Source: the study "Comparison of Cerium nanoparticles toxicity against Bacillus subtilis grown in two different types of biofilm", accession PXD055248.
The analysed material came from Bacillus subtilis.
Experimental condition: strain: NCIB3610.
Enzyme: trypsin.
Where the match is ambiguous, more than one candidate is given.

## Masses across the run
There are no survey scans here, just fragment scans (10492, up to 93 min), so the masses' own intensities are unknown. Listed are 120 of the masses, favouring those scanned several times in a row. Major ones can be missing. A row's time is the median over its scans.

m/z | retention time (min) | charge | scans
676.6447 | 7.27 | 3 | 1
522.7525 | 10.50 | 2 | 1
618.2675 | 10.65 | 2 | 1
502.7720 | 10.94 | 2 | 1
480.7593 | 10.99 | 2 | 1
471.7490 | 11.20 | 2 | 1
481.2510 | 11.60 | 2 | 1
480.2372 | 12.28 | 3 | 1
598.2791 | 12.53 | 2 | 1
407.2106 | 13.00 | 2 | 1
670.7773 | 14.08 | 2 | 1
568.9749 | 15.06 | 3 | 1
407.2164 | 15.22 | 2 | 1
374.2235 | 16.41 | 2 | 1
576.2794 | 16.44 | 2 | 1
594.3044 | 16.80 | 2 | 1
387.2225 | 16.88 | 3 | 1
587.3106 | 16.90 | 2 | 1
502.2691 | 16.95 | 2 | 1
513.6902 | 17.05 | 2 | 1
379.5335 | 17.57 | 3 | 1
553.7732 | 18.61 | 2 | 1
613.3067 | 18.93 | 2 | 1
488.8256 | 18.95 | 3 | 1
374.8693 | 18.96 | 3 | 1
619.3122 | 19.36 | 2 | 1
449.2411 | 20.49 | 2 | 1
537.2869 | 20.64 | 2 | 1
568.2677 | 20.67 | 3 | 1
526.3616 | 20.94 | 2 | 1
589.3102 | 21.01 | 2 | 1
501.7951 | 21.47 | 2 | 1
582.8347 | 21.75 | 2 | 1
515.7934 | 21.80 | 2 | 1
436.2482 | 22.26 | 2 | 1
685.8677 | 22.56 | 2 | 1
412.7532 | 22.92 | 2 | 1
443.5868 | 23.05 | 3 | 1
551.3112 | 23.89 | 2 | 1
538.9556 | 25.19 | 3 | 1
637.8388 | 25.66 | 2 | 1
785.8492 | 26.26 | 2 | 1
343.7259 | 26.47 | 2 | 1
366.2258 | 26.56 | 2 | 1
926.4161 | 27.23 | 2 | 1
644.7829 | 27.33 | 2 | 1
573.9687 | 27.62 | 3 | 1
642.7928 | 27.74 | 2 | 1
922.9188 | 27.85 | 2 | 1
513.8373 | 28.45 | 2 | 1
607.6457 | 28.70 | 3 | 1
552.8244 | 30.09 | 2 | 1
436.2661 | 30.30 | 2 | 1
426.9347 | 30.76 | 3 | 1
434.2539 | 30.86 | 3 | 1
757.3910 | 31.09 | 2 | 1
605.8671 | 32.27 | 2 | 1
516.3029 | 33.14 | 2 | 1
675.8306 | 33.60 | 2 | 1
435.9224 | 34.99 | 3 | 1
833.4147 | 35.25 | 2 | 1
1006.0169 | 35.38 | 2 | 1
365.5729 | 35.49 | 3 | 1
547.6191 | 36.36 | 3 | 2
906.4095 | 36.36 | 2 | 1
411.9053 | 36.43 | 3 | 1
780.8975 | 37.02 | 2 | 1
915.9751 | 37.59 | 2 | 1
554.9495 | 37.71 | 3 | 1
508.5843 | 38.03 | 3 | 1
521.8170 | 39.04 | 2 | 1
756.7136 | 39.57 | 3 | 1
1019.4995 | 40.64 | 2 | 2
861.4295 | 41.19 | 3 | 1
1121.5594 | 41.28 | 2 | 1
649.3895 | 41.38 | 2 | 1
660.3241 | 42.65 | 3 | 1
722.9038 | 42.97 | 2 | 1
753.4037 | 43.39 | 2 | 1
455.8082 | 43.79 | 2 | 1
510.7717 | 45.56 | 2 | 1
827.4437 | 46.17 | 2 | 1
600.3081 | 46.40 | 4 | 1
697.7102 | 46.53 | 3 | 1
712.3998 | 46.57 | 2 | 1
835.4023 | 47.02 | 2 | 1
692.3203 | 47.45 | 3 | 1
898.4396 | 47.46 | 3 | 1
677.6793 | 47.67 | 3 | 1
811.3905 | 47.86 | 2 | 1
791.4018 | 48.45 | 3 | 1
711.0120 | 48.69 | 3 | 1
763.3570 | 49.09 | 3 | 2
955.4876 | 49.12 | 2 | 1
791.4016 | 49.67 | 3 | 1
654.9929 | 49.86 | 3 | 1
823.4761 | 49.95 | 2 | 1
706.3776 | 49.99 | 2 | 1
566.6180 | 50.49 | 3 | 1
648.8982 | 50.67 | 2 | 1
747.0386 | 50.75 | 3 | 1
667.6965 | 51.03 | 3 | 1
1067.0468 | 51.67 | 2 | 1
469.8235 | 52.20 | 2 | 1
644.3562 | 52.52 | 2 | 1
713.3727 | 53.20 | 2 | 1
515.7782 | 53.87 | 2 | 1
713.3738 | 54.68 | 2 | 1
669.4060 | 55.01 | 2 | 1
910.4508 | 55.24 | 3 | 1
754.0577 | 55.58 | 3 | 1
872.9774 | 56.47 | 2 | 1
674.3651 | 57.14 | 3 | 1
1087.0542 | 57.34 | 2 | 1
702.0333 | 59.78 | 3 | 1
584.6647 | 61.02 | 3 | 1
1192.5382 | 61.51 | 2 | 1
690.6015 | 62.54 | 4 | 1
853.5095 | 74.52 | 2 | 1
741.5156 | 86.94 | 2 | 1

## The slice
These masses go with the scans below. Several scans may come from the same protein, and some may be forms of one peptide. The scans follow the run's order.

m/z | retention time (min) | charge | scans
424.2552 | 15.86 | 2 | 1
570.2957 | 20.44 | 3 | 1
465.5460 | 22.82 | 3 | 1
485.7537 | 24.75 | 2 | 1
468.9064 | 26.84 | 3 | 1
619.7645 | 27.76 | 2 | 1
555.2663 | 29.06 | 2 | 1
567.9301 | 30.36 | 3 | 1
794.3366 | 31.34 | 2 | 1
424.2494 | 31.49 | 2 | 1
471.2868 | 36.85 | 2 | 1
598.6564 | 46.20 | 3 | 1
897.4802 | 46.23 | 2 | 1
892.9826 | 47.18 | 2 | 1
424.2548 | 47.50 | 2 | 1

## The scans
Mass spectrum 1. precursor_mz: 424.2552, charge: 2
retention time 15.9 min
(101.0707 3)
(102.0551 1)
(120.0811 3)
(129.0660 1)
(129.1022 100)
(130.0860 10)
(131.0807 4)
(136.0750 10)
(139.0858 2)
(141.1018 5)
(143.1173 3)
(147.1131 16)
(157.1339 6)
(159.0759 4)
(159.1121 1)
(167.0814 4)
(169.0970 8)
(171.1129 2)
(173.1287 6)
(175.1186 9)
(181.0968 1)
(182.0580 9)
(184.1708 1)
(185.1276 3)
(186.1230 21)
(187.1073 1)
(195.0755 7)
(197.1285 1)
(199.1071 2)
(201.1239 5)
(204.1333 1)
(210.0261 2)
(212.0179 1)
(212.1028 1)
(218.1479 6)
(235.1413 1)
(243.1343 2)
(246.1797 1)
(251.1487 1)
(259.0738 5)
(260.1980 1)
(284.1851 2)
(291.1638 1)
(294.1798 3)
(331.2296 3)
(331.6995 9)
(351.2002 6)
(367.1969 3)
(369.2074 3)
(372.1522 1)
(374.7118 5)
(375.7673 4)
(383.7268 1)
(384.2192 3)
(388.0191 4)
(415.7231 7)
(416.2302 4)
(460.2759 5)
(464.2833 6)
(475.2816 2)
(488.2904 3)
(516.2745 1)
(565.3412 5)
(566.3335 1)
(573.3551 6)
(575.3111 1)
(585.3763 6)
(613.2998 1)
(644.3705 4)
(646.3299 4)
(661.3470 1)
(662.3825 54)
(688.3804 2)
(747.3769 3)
Sequence: GKPTLGFK
Est. probability: 0.99
Not ruled out: none found
Protein: Large ribosomal subunit protein uL2 (rplB, P42919)
Labelled peaks:
y1: 147.1131
y2: 294.1798
y3: 351.2002
y4: 464.2833
y5: 565.3412
y6: 662.3825
y6 2+: 331.6995
b2: 186.1230
b4: 384.2192
y1-H2O: 129.1022
y1-NH3: 130.0860
y6-H2O: 644.3705
b2-NH3: 169.0970
b4-NH3: 367.1969
imm. F: 120.0811

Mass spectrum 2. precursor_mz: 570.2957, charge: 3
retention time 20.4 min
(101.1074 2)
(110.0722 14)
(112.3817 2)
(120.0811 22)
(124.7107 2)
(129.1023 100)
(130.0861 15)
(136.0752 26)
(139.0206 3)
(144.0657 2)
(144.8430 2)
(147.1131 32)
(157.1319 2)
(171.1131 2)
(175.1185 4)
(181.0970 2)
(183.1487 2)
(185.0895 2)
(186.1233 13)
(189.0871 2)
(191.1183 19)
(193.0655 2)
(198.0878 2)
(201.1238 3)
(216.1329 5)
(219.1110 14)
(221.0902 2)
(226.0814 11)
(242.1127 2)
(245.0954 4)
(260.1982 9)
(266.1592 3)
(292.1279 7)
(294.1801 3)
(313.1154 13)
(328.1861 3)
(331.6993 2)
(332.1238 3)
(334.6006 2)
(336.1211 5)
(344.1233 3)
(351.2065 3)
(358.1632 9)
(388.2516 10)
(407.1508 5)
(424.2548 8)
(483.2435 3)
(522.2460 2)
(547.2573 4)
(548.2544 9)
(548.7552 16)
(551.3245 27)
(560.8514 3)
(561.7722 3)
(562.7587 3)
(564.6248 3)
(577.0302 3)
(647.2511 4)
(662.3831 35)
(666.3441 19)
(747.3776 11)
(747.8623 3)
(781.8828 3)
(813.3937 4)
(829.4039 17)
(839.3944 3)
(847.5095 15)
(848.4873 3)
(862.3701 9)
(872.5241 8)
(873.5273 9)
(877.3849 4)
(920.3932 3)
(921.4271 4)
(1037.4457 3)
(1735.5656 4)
Relative to scan 1, this peptide measures about 861.37 Da heavier. Shared peaks include scan 1's y1, y2, y3, y6 and y6 2+.
Sequence: KSPM[Oxidation]SPW[Dioxidation]GKPTLGFK
Est. probability: 0.85
Not ruled out: none found
Protein: Large ribosomal subunit protein uL2 (rplB, P42919)
Labelled peaks:
y1: 147.1131
y2: 294.1801
y3: 351.2065
y6: 662.3831
y6 2+: 331.6993
y8: 847.5095
y8 2+: 424.2548
y13 2+: 747.3776
b2: 216.1329
b5: 547.2573
b7: 862.3701
b14 2+: 781.8828
y1-H2O: 129.1023
y1-NH3: 130.0861
a1: 101.1074
prec-NH3 3+: 564.6248
internal-PM[Oxidation]SPW[Dioxidation]: 647.2511
imm. F: 120.0811

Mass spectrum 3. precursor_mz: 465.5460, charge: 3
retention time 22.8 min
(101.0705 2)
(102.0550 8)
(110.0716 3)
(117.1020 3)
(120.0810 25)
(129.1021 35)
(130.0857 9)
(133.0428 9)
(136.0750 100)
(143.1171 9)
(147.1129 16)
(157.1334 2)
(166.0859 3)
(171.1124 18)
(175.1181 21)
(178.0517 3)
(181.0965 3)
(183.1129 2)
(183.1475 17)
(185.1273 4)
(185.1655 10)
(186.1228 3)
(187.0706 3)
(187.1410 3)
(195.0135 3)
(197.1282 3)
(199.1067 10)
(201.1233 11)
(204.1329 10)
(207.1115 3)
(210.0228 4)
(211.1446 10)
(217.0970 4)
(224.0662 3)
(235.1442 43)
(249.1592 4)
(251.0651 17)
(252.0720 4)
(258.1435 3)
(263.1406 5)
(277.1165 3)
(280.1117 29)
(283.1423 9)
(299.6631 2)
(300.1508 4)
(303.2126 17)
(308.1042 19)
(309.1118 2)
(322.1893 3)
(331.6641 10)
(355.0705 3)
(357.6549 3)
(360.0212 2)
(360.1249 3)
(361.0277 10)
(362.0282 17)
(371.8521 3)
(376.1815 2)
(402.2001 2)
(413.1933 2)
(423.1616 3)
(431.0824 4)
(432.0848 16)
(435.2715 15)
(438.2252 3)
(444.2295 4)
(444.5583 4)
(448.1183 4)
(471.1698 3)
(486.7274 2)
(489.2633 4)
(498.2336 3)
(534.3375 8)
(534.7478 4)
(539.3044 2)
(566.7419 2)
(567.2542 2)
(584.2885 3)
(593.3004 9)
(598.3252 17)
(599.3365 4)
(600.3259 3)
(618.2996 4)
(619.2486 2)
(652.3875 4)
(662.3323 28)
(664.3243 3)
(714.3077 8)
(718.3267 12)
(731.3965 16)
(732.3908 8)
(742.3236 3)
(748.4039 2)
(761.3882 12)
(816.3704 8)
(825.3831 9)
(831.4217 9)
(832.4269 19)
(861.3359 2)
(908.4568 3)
Sequence: YVC[Carbamidomethyl]FYPM[Oxidation]DKR
Est. probability: 0.99
Not ruled out: none found
Protein: Coproheme decarboxylase (chdC, P39645)
Labelled peaks:
y1: 175.1181
y2: 303.2126
y4 2+: 283.1423
y5: 662.3323
y5 2+: 331.6641
y6: 825.3831
y6 2+: 413.1933
y7 2+: 486.7274
y8 2+: 566.7419
b2: 263.1406
b3: 423.1616
y5-CH4SO: 598.3252
y5-CH4SO 2+: 299.6631
y6-CH4SO: 761.3882
y7-CH4SO: 908.4568
y8-CH4SO 2+: 534.7478
a2: 235.1442
imm. F: 120.0810
imm. C(cam): 133.0428
imm. Y: 136.0750

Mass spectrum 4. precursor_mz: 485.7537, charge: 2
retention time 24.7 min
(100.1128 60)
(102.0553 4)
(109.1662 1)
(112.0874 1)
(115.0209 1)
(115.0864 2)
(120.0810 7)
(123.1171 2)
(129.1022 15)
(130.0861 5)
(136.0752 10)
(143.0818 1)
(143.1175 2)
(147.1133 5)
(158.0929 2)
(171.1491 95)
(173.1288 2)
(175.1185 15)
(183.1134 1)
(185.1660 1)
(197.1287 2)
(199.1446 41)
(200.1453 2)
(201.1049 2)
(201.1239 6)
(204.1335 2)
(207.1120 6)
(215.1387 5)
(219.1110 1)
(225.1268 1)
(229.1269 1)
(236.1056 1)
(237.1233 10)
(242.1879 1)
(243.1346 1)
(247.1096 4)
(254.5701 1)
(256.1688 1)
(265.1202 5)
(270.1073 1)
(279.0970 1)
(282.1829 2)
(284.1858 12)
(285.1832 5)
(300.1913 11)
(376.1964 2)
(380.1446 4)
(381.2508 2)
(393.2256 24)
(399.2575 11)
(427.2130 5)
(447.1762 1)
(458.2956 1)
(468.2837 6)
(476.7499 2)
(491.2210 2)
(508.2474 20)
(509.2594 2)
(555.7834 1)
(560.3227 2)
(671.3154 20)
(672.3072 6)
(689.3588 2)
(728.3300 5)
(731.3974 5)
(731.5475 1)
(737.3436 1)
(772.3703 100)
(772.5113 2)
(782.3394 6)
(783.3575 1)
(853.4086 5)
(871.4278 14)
Sequence: VVTYDFAR
Est. probability: 0.99
Not ruled out: none found
Protein: Isocitrate dehydrogenase [NADP] (icd, P39126)
Labelled peaks:
y1: 175.1185
y3: 393.2256
y4: 508.2474
y5: 671.3154
y6: 772.3703
y7: 871.4278
b2: 199.1446
b3: 300.1913
y1-NH3: 158.0929
y2-NH3: 229.1269
y3-NH3: 376.1964
y4-NH3: 491.2210
y7-H2O: 853.4086
y7-H2O 2+: 427.2130
b3-H2O: 282.1829
a2: 171.1491
prec-H2O 2+: 476.7499
internal-VT-CO: 173.1288
internal-VT-H2O: 183.1134
internal-VT: 201.1239
internal-FA: 219.1110
internal-TY-CO: 237.1233
internal-TY-H2O: 247.1096
internal-TY: 265.1202
internal-YD: 279.0970
internal-TYD: 380.1446
imm. R-NH3: 112.0874
imm. F: 120.0810
imm. Y: 136.0752

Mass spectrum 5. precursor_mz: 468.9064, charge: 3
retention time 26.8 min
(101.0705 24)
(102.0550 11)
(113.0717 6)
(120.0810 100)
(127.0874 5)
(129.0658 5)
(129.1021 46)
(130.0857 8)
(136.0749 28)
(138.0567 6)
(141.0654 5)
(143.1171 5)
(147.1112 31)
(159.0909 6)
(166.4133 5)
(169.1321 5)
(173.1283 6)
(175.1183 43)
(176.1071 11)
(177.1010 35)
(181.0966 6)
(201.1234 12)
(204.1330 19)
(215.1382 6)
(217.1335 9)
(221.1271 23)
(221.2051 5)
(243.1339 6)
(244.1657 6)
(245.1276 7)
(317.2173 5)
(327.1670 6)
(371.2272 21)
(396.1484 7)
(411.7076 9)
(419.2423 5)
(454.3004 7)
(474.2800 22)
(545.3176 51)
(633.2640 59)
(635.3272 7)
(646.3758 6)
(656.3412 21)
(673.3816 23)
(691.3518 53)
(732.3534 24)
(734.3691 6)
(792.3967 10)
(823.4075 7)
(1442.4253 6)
Sequence: none found

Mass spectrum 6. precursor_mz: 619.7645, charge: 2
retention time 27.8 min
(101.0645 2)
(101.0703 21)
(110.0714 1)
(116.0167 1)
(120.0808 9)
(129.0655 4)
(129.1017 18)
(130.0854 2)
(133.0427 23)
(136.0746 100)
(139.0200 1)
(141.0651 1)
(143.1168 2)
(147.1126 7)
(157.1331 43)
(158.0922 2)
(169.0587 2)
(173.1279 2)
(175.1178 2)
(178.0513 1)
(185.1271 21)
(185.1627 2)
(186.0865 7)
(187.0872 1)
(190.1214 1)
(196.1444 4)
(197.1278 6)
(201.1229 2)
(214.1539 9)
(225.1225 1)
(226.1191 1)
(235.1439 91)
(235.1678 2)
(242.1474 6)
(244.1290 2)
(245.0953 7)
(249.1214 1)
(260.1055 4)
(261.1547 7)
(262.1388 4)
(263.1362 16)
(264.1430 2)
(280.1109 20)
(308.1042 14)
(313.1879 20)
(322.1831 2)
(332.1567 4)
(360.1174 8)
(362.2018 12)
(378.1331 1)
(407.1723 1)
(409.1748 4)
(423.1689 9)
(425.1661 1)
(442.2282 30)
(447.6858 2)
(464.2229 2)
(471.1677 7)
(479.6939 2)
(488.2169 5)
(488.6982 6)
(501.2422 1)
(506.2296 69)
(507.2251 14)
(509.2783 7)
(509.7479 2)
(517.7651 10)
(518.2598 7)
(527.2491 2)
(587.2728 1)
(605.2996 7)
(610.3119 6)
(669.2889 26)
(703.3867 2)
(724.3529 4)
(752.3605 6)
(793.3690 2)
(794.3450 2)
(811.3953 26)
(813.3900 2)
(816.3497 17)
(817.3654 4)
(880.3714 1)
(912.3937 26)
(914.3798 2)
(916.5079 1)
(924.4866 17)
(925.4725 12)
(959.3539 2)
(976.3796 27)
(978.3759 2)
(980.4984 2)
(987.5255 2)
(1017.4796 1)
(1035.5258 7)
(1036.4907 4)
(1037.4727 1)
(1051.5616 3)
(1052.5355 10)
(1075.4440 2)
Compared with scan 3, the neutral mass is about 156.10 Da lighter. Shared peaks include that scan's b2 and b3. Shifted by that mass, divided by the ion's charge: that scan's y2 to 147.1126 (y1 here), y5 to 506.2296 (y4 here), y6 to 669.2889 (y5 here), y8 2+ to 488.6982 (y7 2+ here).
Sequence: YVC[Carbamidomethyl]FYPM[Oxidation]DK
Est. probability: 0.99
Not ruled out: none found
Protein: Coproheme decarboxylase (chdC, P39645)
Labelled peaks:
y1: 147.1126
y2: 262.1388
y3: 409.1748
y4: 506.2296
y5: 669.2889
y6: 816.3497
y7: 976.3796
y7 2+: 488.6982
y8: 1075.4440
b2: 263.1362
b3: 423.1689
y1-H2O: 129.1017
y1-NH3: 130.0854
y2-H2O: 244.1290
y4-CH4SO: 442.2282
y4-H2O: 488.2169
y6-CH4SO: 752.3605
y7-CH4SO: 912.3937
y7-NH3: 959.3539
y7-H2O 2+: 479.6939
a2: 235.1439
internal-PM[Oxidation]: 245.0953
internal-VC[Carbamidomethyl]: 260.1055
internal-C[Carbamidomethyl]F-CO: 280.1109
internal-C[Carbamidomethyl]F: 308.1042
internal-VC[Carbamidomethyl]F: 407.1723
internal-C[Carbamidomethyl]FY: 471.1677
imm. F: 120.0808
imm. C(cam): 133.0427
imm. Y: 136.0746
Apparently also in the isolation window: AIQISNTFTNK/2 at m/z 618.83, with b2 185.1271, y2 261.1547, b3 313.1879, y3 362.2018, y7 811.3953, y9 1052.5355

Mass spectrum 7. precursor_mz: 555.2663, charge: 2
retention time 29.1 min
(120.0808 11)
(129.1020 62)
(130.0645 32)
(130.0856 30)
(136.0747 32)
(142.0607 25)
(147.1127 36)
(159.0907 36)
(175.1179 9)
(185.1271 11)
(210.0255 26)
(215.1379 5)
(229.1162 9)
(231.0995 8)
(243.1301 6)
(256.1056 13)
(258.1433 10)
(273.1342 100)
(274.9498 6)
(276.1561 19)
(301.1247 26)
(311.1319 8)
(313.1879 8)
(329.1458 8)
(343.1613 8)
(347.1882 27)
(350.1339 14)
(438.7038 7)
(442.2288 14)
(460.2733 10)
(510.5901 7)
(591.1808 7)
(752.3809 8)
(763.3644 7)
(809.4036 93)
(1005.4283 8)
Sequence: NWGYELAEK
Est. probability: 0.99
Not ruled out: none found
Protein: Isocitrate dehydrogenase [NADP] (icd, P39126)
Labelled peaks:
y1: 147.1127
y2: 276.1561
y3: 347.1882
y4: 460.2733
y6: 752.3809
y7: 809.4036
b2: 301.1247
y1-H2O: 129.1020
y1-NH3: 130.0856
y2-H2O: 258.1433
a2: 273.1342
internal-LA: 185.1271
internal-GYE: 350.1339
imm. Y: 136.0747
imm. W: 159.0907

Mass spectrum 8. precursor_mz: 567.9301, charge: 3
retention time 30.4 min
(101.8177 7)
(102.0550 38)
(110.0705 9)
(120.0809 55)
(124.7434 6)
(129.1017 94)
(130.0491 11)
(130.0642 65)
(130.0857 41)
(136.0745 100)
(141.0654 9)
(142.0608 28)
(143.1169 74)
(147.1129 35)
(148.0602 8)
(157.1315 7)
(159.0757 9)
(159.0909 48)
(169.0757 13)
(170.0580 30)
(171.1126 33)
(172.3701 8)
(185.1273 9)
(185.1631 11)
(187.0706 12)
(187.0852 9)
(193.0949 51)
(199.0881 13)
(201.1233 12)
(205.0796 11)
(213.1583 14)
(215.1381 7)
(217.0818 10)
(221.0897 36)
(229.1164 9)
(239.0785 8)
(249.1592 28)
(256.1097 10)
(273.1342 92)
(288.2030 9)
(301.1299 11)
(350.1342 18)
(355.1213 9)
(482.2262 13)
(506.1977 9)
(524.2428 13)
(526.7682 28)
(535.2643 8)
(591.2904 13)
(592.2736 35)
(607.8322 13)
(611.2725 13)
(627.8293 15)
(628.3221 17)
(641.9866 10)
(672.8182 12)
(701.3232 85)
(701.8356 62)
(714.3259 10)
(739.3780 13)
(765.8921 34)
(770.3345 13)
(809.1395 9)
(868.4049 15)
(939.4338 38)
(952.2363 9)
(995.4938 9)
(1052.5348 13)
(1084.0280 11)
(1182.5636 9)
Relative to scan 7, the neutral mass is about 592.25 Da heavier. Shared peaks include scan 7's b2 and y1. Shifted by that mass: that scan's y2 to 868.4049 (y7 here), y3 to 939.4338 (y8 here), y4 to 1052.5348 (y9 here).
Sequence: NWGYELAEKEYGDK
Est. probability: 0.99
Not ruled out: none found
Protein: Isocitrate dehydrogenase [NADP] (icd, P39126)
Labelled peaks:
y1: 147.1129
y4: 482.2262
y5: 611.2725
y7: 868.4049
y8: 939.4338
y9: 1052.5348
y9 2+: 526.7682
y10 2+: 591.2904
y11 2+: 672.8182
y12 2+: 701.3232
b2: 301.1299
y1-H2O: 129.1017
y1-NH3: 130.0857
a2: 273.1342
internal-GYE: 350.1342
imm. E: 102.0550
imm. Y: 136.0745
imm. W: 159.0909

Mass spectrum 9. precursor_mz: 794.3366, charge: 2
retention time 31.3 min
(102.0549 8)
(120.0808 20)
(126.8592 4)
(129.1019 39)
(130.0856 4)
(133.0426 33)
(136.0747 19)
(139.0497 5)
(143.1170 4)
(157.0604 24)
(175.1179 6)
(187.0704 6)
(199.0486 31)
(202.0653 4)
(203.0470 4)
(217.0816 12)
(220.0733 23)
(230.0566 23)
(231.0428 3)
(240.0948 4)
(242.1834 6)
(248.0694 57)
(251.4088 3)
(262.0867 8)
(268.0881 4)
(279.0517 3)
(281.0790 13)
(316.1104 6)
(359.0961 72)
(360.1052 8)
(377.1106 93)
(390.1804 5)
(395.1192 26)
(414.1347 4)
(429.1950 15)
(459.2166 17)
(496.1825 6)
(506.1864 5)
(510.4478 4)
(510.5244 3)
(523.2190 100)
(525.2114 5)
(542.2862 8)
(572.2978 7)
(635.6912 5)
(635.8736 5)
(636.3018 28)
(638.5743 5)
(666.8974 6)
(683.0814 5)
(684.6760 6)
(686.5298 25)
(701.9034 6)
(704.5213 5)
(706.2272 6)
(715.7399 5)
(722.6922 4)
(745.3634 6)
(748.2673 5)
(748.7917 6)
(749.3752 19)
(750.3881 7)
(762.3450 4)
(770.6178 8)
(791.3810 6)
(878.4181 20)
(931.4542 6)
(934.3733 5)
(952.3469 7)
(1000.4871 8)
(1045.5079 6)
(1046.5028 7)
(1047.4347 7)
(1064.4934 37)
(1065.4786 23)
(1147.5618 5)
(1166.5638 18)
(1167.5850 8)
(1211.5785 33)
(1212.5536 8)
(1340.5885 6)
Sequence: C[Carbamidomethyl]SEFGEELIKNM[Oxidation]D
Est. probability: 0.99
Not ruled out: none found
Protein: Isocitrate dehydrogenase [NADP] (icd, P39126)
Labelled peaks:
y2: 281.0790
y3: 395.1192
y4: 523.2190
y5: 636.3018
y6: 749.3752
y7: 878.4181
y9: 1064.4934
y10: 1211.5785
y11: 1340.5885
b2: 248.0694
b3: 377.1106
y2-CH4SO: 217.0816
y4-CH4SO: 459.2166
y4-NH3: 506.1864
y5-CH4SO: 572.2978
y9-CH4SO: 1000.4871
y9-H2O: 1046.5028
y10-CH4SO: 1147.5618
b2-H2O: 230.0566
b3-H2O: 359.0961
b8-H2O: 934.3733
b9-H2O: 1047.4347
a1: 133.0426
a2: 220.0733
internal-GE: 187.0704
internal-IK: 242.1834
internal-NM[Oxidation]: 262.0867
internal-GEE: 316.1104
internal-KNM[Oxidation]: 390.1804
internal-GEEL: 429.1950
imm. E: 102.0549
imm. F: 120.0808

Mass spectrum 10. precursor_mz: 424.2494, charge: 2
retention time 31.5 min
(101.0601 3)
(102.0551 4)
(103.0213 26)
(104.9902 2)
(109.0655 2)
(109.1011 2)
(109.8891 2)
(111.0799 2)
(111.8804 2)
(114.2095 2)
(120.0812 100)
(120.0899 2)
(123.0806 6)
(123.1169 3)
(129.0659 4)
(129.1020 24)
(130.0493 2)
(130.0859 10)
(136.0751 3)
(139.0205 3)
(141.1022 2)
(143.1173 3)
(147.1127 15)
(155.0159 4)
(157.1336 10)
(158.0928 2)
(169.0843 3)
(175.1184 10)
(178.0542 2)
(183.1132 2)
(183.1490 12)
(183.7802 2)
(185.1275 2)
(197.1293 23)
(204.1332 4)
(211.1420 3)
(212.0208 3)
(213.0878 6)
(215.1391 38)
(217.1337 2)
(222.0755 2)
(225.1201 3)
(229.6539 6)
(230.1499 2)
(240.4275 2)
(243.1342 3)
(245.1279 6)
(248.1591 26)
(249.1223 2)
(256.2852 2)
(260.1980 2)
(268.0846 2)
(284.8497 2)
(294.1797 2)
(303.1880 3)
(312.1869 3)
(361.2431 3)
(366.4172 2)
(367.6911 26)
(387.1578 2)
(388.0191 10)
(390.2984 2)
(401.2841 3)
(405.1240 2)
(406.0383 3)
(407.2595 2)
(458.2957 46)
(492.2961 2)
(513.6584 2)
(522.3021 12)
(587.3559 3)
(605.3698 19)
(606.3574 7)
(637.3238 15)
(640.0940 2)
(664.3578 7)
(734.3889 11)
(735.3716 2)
Sequence: EIFPITK
Est. probability: 0.98
Not ruled out: none found
Protein: Polyamine aminopropyltransferase (speE, P70998)
Labelled peaks:
y1: 147.1127
y2: 248.1591
y3: 361.2431
y4: 458.2957
y4 2+: 229.6539
y5: 605.3698
y5 2+: 303.1880
b2: 243.1342
y1-H2O: 129.1020
y1-NH3: 130.0859
y2-H2O: 230.1499
y5-H2O: 587.3559
y5-H2O 2+: 294.1797
b2-H2O: 225.1201
a1: 102.0551
a2: 215.1391
internal-PI-CO: 183.1490
internal-PI: 211.1420
internal-FP-CO: 217.1337
internal-FP: 245.1279
imm. F: 120.0812

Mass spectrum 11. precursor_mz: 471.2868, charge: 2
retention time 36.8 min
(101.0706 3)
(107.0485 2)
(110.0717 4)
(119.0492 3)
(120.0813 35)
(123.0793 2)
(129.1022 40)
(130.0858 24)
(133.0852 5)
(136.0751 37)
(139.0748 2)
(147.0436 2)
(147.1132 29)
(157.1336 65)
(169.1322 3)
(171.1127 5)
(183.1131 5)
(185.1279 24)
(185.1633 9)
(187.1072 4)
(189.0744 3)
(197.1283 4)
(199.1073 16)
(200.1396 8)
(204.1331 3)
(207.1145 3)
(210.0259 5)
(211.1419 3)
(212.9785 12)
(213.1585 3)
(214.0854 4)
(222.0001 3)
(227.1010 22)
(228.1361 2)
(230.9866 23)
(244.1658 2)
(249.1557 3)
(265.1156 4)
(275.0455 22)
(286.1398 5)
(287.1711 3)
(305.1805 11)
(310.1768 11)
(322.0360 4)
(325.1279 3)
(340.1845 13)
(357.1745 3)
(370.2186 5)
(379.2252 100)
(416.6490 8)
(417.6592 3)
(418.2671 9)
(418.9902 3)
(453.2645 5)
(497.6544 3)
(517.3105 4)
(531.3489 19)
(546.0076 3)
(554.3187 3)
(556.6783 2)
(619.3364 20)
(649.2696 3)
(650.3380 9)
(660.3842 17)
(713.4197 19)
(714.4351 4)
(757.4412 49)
Sequence: ALPEILTGK
Est. probability: 0.99
Not ruled out: none found
Protein: Polyketide synthase PksR (pksR, O31784)
Labelled peaks:
y1: 147.1132
y2: 204.1331
y3: 305.1805
y4: 418.2671
y5: 531.3489
y6: 660.3842
y7: 757.4412
y7 2+: 379.2252
b2: 185.1279
y1-H2O: 129.1022
y1-NH3: 130.0858
y2-NH3: 187.1072
y3-H2O: 287.1711
y7-H2O 2+: 370.2186
a2: 157.1336
internal-PE-CO: 199.1073
internal-LP: 211.1419
internal-PE: 227.1010
internal-LPE: 340.1845
internal-PEILT: 554.3187

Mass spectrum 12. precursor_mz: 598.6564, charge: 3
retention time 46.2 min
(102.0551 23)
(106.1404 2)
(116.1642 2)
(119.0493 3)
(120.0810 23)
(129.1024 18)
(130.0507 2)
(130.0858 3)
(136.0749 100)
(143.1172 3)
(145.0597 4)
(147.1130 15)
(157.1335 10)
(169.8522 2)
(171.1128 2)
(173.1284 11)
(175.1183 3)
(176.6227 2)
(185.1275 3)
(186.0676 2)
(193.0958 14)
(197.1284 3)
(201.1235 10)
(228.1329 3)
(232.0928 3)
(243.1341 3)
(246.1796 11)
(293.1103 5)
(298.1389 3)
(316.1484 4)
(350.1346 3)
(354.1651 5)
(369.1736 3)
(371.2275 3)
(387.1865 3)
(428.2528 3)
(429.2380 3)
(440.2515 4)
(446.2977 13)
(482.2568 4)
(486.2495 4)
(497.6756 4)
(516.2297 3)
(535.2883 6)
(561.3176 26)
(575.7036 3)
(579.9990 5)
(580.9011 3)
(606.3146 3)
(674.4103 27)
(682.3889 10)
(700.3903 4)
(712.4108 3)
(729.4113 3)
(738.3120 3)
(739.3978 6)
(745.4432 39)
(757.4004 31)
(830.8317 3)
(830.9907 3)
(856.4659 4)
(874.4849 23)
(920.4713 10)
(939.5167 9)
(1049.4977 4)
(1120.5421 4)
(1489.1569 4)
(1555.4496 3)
Sequence: KIEDLTGYEAIDSIVK
Est. probability: 0.99
Not ruled out: none found
Protein: Dipicolinate synthase subunit B (dpaB, Q04810)
Labelled peaks:
y1: 147.1130
y2: 246.1796
y4: 446.2977
y5: 561.3176
y6: 674.4103
y7: 745.4432
y8: 874.4849
b3: 371.2275
b4: 486.2495
b6: 700.3903
b7: 757.4004
b8: 920.4713
b9: 1049.4977
b10: 1120.5421
y1-H2O: 129.1024
y1-NH3: 130.0858
y8-H2O: 856.4659
y8-NH3 2+: 429.2380
b6-H2O: 682.3889
b7-H2O: 739.3978
a7: 729.4113
internal-AI-CO: 157.1335
internal-SI-CO: 173.1284
internal-AI: 185.1275
internal-SI: 201.1235
internal-IE: 243.1341
internal-YE: 293.1103
internal-IDS-H2O: 298.1389
internal-IDS: 316.1484
internal-GYE: 350.1346
internal-DLTG: 387.1865
imm. E: 102.0551
imm. Y: 136.0749

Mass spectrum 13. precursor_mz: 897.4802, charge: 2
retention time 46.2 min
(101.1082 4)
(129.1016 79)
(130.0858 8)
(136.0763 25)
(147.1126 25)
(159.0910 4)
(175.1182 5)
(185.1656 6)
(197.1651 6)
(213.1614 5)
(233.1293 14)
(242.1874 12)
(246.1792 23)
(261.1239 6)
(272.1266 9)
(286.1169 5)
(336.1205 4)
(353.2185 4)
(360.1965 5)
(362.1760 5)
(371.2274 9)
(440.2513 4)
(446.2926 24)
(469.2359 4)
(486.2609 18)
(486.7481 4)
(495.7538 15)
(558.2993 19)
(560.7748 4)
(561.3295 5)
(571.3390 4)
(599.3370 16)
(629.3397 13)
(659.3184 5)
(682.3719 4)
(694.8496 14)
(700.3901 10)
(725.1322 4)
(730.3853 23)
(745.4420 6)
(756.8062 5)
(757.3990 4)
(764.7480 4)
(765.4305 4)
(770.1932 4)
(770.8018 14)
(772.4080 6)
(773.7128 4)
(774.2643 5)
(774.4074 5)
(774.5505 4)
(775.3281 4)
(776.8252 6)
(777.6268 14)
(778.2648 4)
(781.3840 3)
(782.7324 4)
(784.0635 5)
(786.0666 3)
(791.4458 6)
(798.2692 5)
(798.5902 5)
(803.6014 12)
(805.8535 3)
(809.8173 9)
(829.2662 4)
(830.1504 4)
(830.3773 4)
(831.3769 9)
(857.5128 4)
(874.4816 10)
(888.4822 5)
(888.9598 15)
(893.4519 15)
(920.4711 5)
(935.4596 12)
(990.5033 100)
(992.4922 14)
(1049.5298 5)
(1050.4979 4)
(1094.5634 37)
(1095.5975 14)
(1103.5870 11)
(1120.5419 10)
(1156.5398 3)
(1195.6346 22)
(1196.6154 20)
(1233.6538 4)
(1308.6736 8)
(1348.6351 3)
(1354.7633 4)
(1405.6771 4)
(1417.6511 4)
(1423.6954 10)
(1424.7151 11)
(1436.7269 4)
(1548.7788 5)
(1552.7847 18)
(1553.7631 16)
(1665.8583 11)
Same neutral mass as scan 12, at another charge and at about the same time. Shared peaks include that scan's b8, b10, y1, y2, y4, y5, y7 and y8.
Sequence: KIEDLTGYEAIDSIVK
Est. probability: 0.99
Not ruled out: none found
Protein: Dipicolinate synthase subunit B (dpaB, Q04810)
Labelled peaks:
y1: 147.1126
y2: 246.1792
y4: 446.2926
y5: 561.3295
y7: 745.4420
y8: 874.4816
y10: 1094.5634
y11: 1195.6346
y14: 1552.7847
y15: 1665.8583
b2: 242.1874
b3: 371.2274
b4: 486.2609
b5: 599.3370
b6: 700.3901
b7: 757.3990
b8: 920.4711
b9: 1049.5298
b10: 1120.5419
b10 2+: 560.7748
b11: 1233.6538
b14: 1548.7788
y1-H2O: 129.1016
y1-NH3: 130.0858
b3-H2O: 353.2185
b4-NH3: 469.2359
b6-H2O: 682.3719
a1: 101.1082
prec-H2O 2+: 888.4822
prec-NH3 2+: 888.9598
imm. Y: 136.0763

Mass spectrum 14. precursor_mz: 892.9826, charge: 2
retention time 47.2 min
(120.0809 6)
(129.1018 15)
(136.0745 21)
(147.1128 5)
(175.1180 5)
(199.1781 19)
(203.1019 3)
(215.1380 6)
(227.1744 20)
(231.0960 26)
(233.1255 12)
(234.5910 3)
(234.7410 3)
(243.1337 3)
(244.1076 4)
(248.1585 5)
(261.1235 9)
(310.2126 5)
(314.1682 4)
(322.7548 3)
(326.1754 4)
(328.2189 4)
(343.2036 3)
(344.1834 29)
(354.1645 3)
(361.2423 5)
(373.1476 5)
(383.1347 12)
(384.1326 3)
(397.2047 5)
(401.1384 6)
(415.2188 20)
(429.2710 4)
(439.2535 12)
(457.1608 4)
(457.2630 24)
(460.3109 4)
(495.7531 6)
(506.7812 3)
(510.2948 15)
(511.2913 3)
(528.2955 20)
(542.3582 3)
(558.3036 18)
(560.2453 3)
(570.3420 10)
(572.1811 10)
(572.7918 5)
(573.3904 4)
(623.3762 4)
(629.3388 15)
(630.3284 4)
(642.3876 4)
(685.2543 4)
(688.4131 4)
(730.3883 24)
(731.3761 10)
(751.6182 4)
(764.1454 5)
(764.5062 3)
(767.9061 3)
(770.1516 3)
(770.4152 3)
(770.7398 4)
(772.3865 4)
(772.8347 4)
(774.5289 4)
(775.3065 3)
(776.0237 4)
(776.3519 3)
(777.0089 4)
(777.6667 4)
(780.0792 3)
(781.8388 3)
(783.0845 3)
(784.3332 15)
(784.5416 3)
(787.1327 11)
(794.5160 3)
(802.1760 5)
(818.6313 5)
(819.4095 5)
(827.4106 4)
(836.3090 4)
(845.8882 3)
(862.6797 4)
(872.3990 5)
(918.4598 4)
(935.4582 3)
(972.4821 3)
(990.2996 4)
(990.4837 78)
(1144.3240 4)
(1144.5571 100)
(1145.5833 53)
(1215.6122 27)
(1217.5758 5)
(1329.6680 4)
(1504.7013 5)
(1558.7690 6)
Sequence: IITELAPEDDDLVLTK
Est. probability: 0.99
Not ruled out: none found
Protein: Isochorismatase (dhbB, P45743)
Labelled peaks:
y1: 147.1128
y2: 248.1585
y3: 361.2423
y4: 460.3109
y5: 573.3904
y6: 688.4131
y8: 918.4598
y10: 1144.5571
y10 2+: 572.7918
y11: 1215.6122
y14: 1558.7690
b2: 227.1744
b3: 328.2189
b4: 457.2630
b5: 570.3420
y1-H2O: 129.1018
y15-H2O 2+: 827.4106
b3-H2O: 310.2126
b4-H2O: 439.2535
b6-H2O: 623.3762
a2: 199.1781
internal-ELA: 314.1682
internal-TELA: 415.2188
internal-PEDDD: 572.1811

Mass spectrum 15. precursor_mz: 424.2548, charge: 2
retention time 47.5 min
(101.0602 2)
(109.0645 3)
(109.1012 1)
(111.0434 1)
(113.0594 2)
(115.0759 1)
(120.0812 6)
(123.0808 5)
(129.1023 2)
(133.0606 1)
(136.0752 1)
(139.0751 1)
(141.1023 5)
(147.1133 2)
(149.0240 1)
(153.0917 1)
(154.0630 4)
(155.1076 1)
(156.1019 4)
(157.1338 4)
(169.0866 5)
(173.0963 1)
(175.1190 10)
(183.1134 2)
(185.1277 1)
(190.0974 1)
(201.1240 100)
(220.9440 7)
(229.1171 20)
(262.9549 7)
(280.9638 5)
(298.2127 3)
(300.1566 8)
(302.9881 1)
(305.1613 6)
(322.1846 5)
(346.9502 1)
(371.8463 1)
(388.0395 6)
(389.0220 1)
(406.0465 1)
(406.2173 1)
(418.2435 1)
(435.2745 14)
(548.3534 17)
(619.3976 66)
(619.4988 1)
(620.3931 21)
Sequence: DIALIFR
Est. probability: 0.98
Not ruled out: none found
Protein: 6-phosphogluconate dehydrogenase, NAD(+)-dependent, decarboxylating (gntZ, P12013)
Labelled peaks:
y1: 175.1190
y2: 322.1846
y3: 435.2745
y4: 548.3534
y5: 619.3976
b2: 229.1171
b3: 300.1566
y2-NH3: 305.1613
y3-NH3: 418.2435
a2: 201.1240
internal-IA-CO: 157.1338
internal-IA: 185.1277
internal-IAL: 298.2127
imm. F: 120.0812

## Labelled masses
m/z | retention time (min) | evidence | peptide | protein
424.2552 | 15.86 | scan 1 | GKPTLGFK | rplB
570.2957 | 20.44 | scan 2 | KSPM[Oxidation]SPW[Dioxidation]GKPTLGFK | rplB
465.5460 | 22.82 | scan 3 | YVC[Carbamidomethyl]FYPM[Oxidation]DKR | chdC
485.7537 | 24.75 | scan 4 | VVTYDFAR | icd
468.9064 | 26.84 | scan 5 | unassigned | -
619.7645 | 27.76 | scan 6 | YVC[Carbamidomethyl]FYPM[Oxidation]DK | chdC
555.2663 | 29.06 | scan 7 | NWGYELAEK | icd
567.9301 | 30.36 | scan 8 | NWGYELAEKEYGDK | icd
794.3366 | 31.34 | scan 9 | C[Carbamidomethyl]SEFGEELIKNM[Oxidation]D | icd
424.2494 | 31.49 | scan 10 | EIFPITK | speE
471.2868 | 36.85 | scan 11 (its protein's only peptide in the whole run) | ALPEILTGK | pksR (rests on one peptide)
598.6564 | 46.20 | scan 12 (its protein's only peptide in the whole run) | KIEDLTGYEAIDSIVK | dpaB (rests on one peptide)
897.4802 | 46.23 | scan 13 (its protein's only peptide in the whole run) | KIEDLTGYEAIDSIVK | dpaB (rests on one peptide)
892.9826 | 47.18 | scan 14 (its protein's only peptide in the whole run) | IITELAPEDDDLVLTK | dhbB (rests on one peptide)
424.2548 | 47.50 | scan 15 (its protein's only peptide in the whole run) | DIALIFR | gntZ (rests on one peptide)

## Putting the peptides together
- Scans 1 and 2: 2 peptides of Large ribosomal subunit protein uL2 (rplB, P42919). These scans cover residues 244-258 of its 277 residues.
- Scans 3 and 6: 2 peptides of Coproheme decarboxylase (chdC, P39645). These scans cover residues 146-155 of its 254 residues.
- Scans 4, 7, 8 and 9: 4 peptides of Isocitrate dehydrogenase [NADP] (icd, P39126). These scans cover residues 234-247, 394-401 and 411-423 of its 423 residues.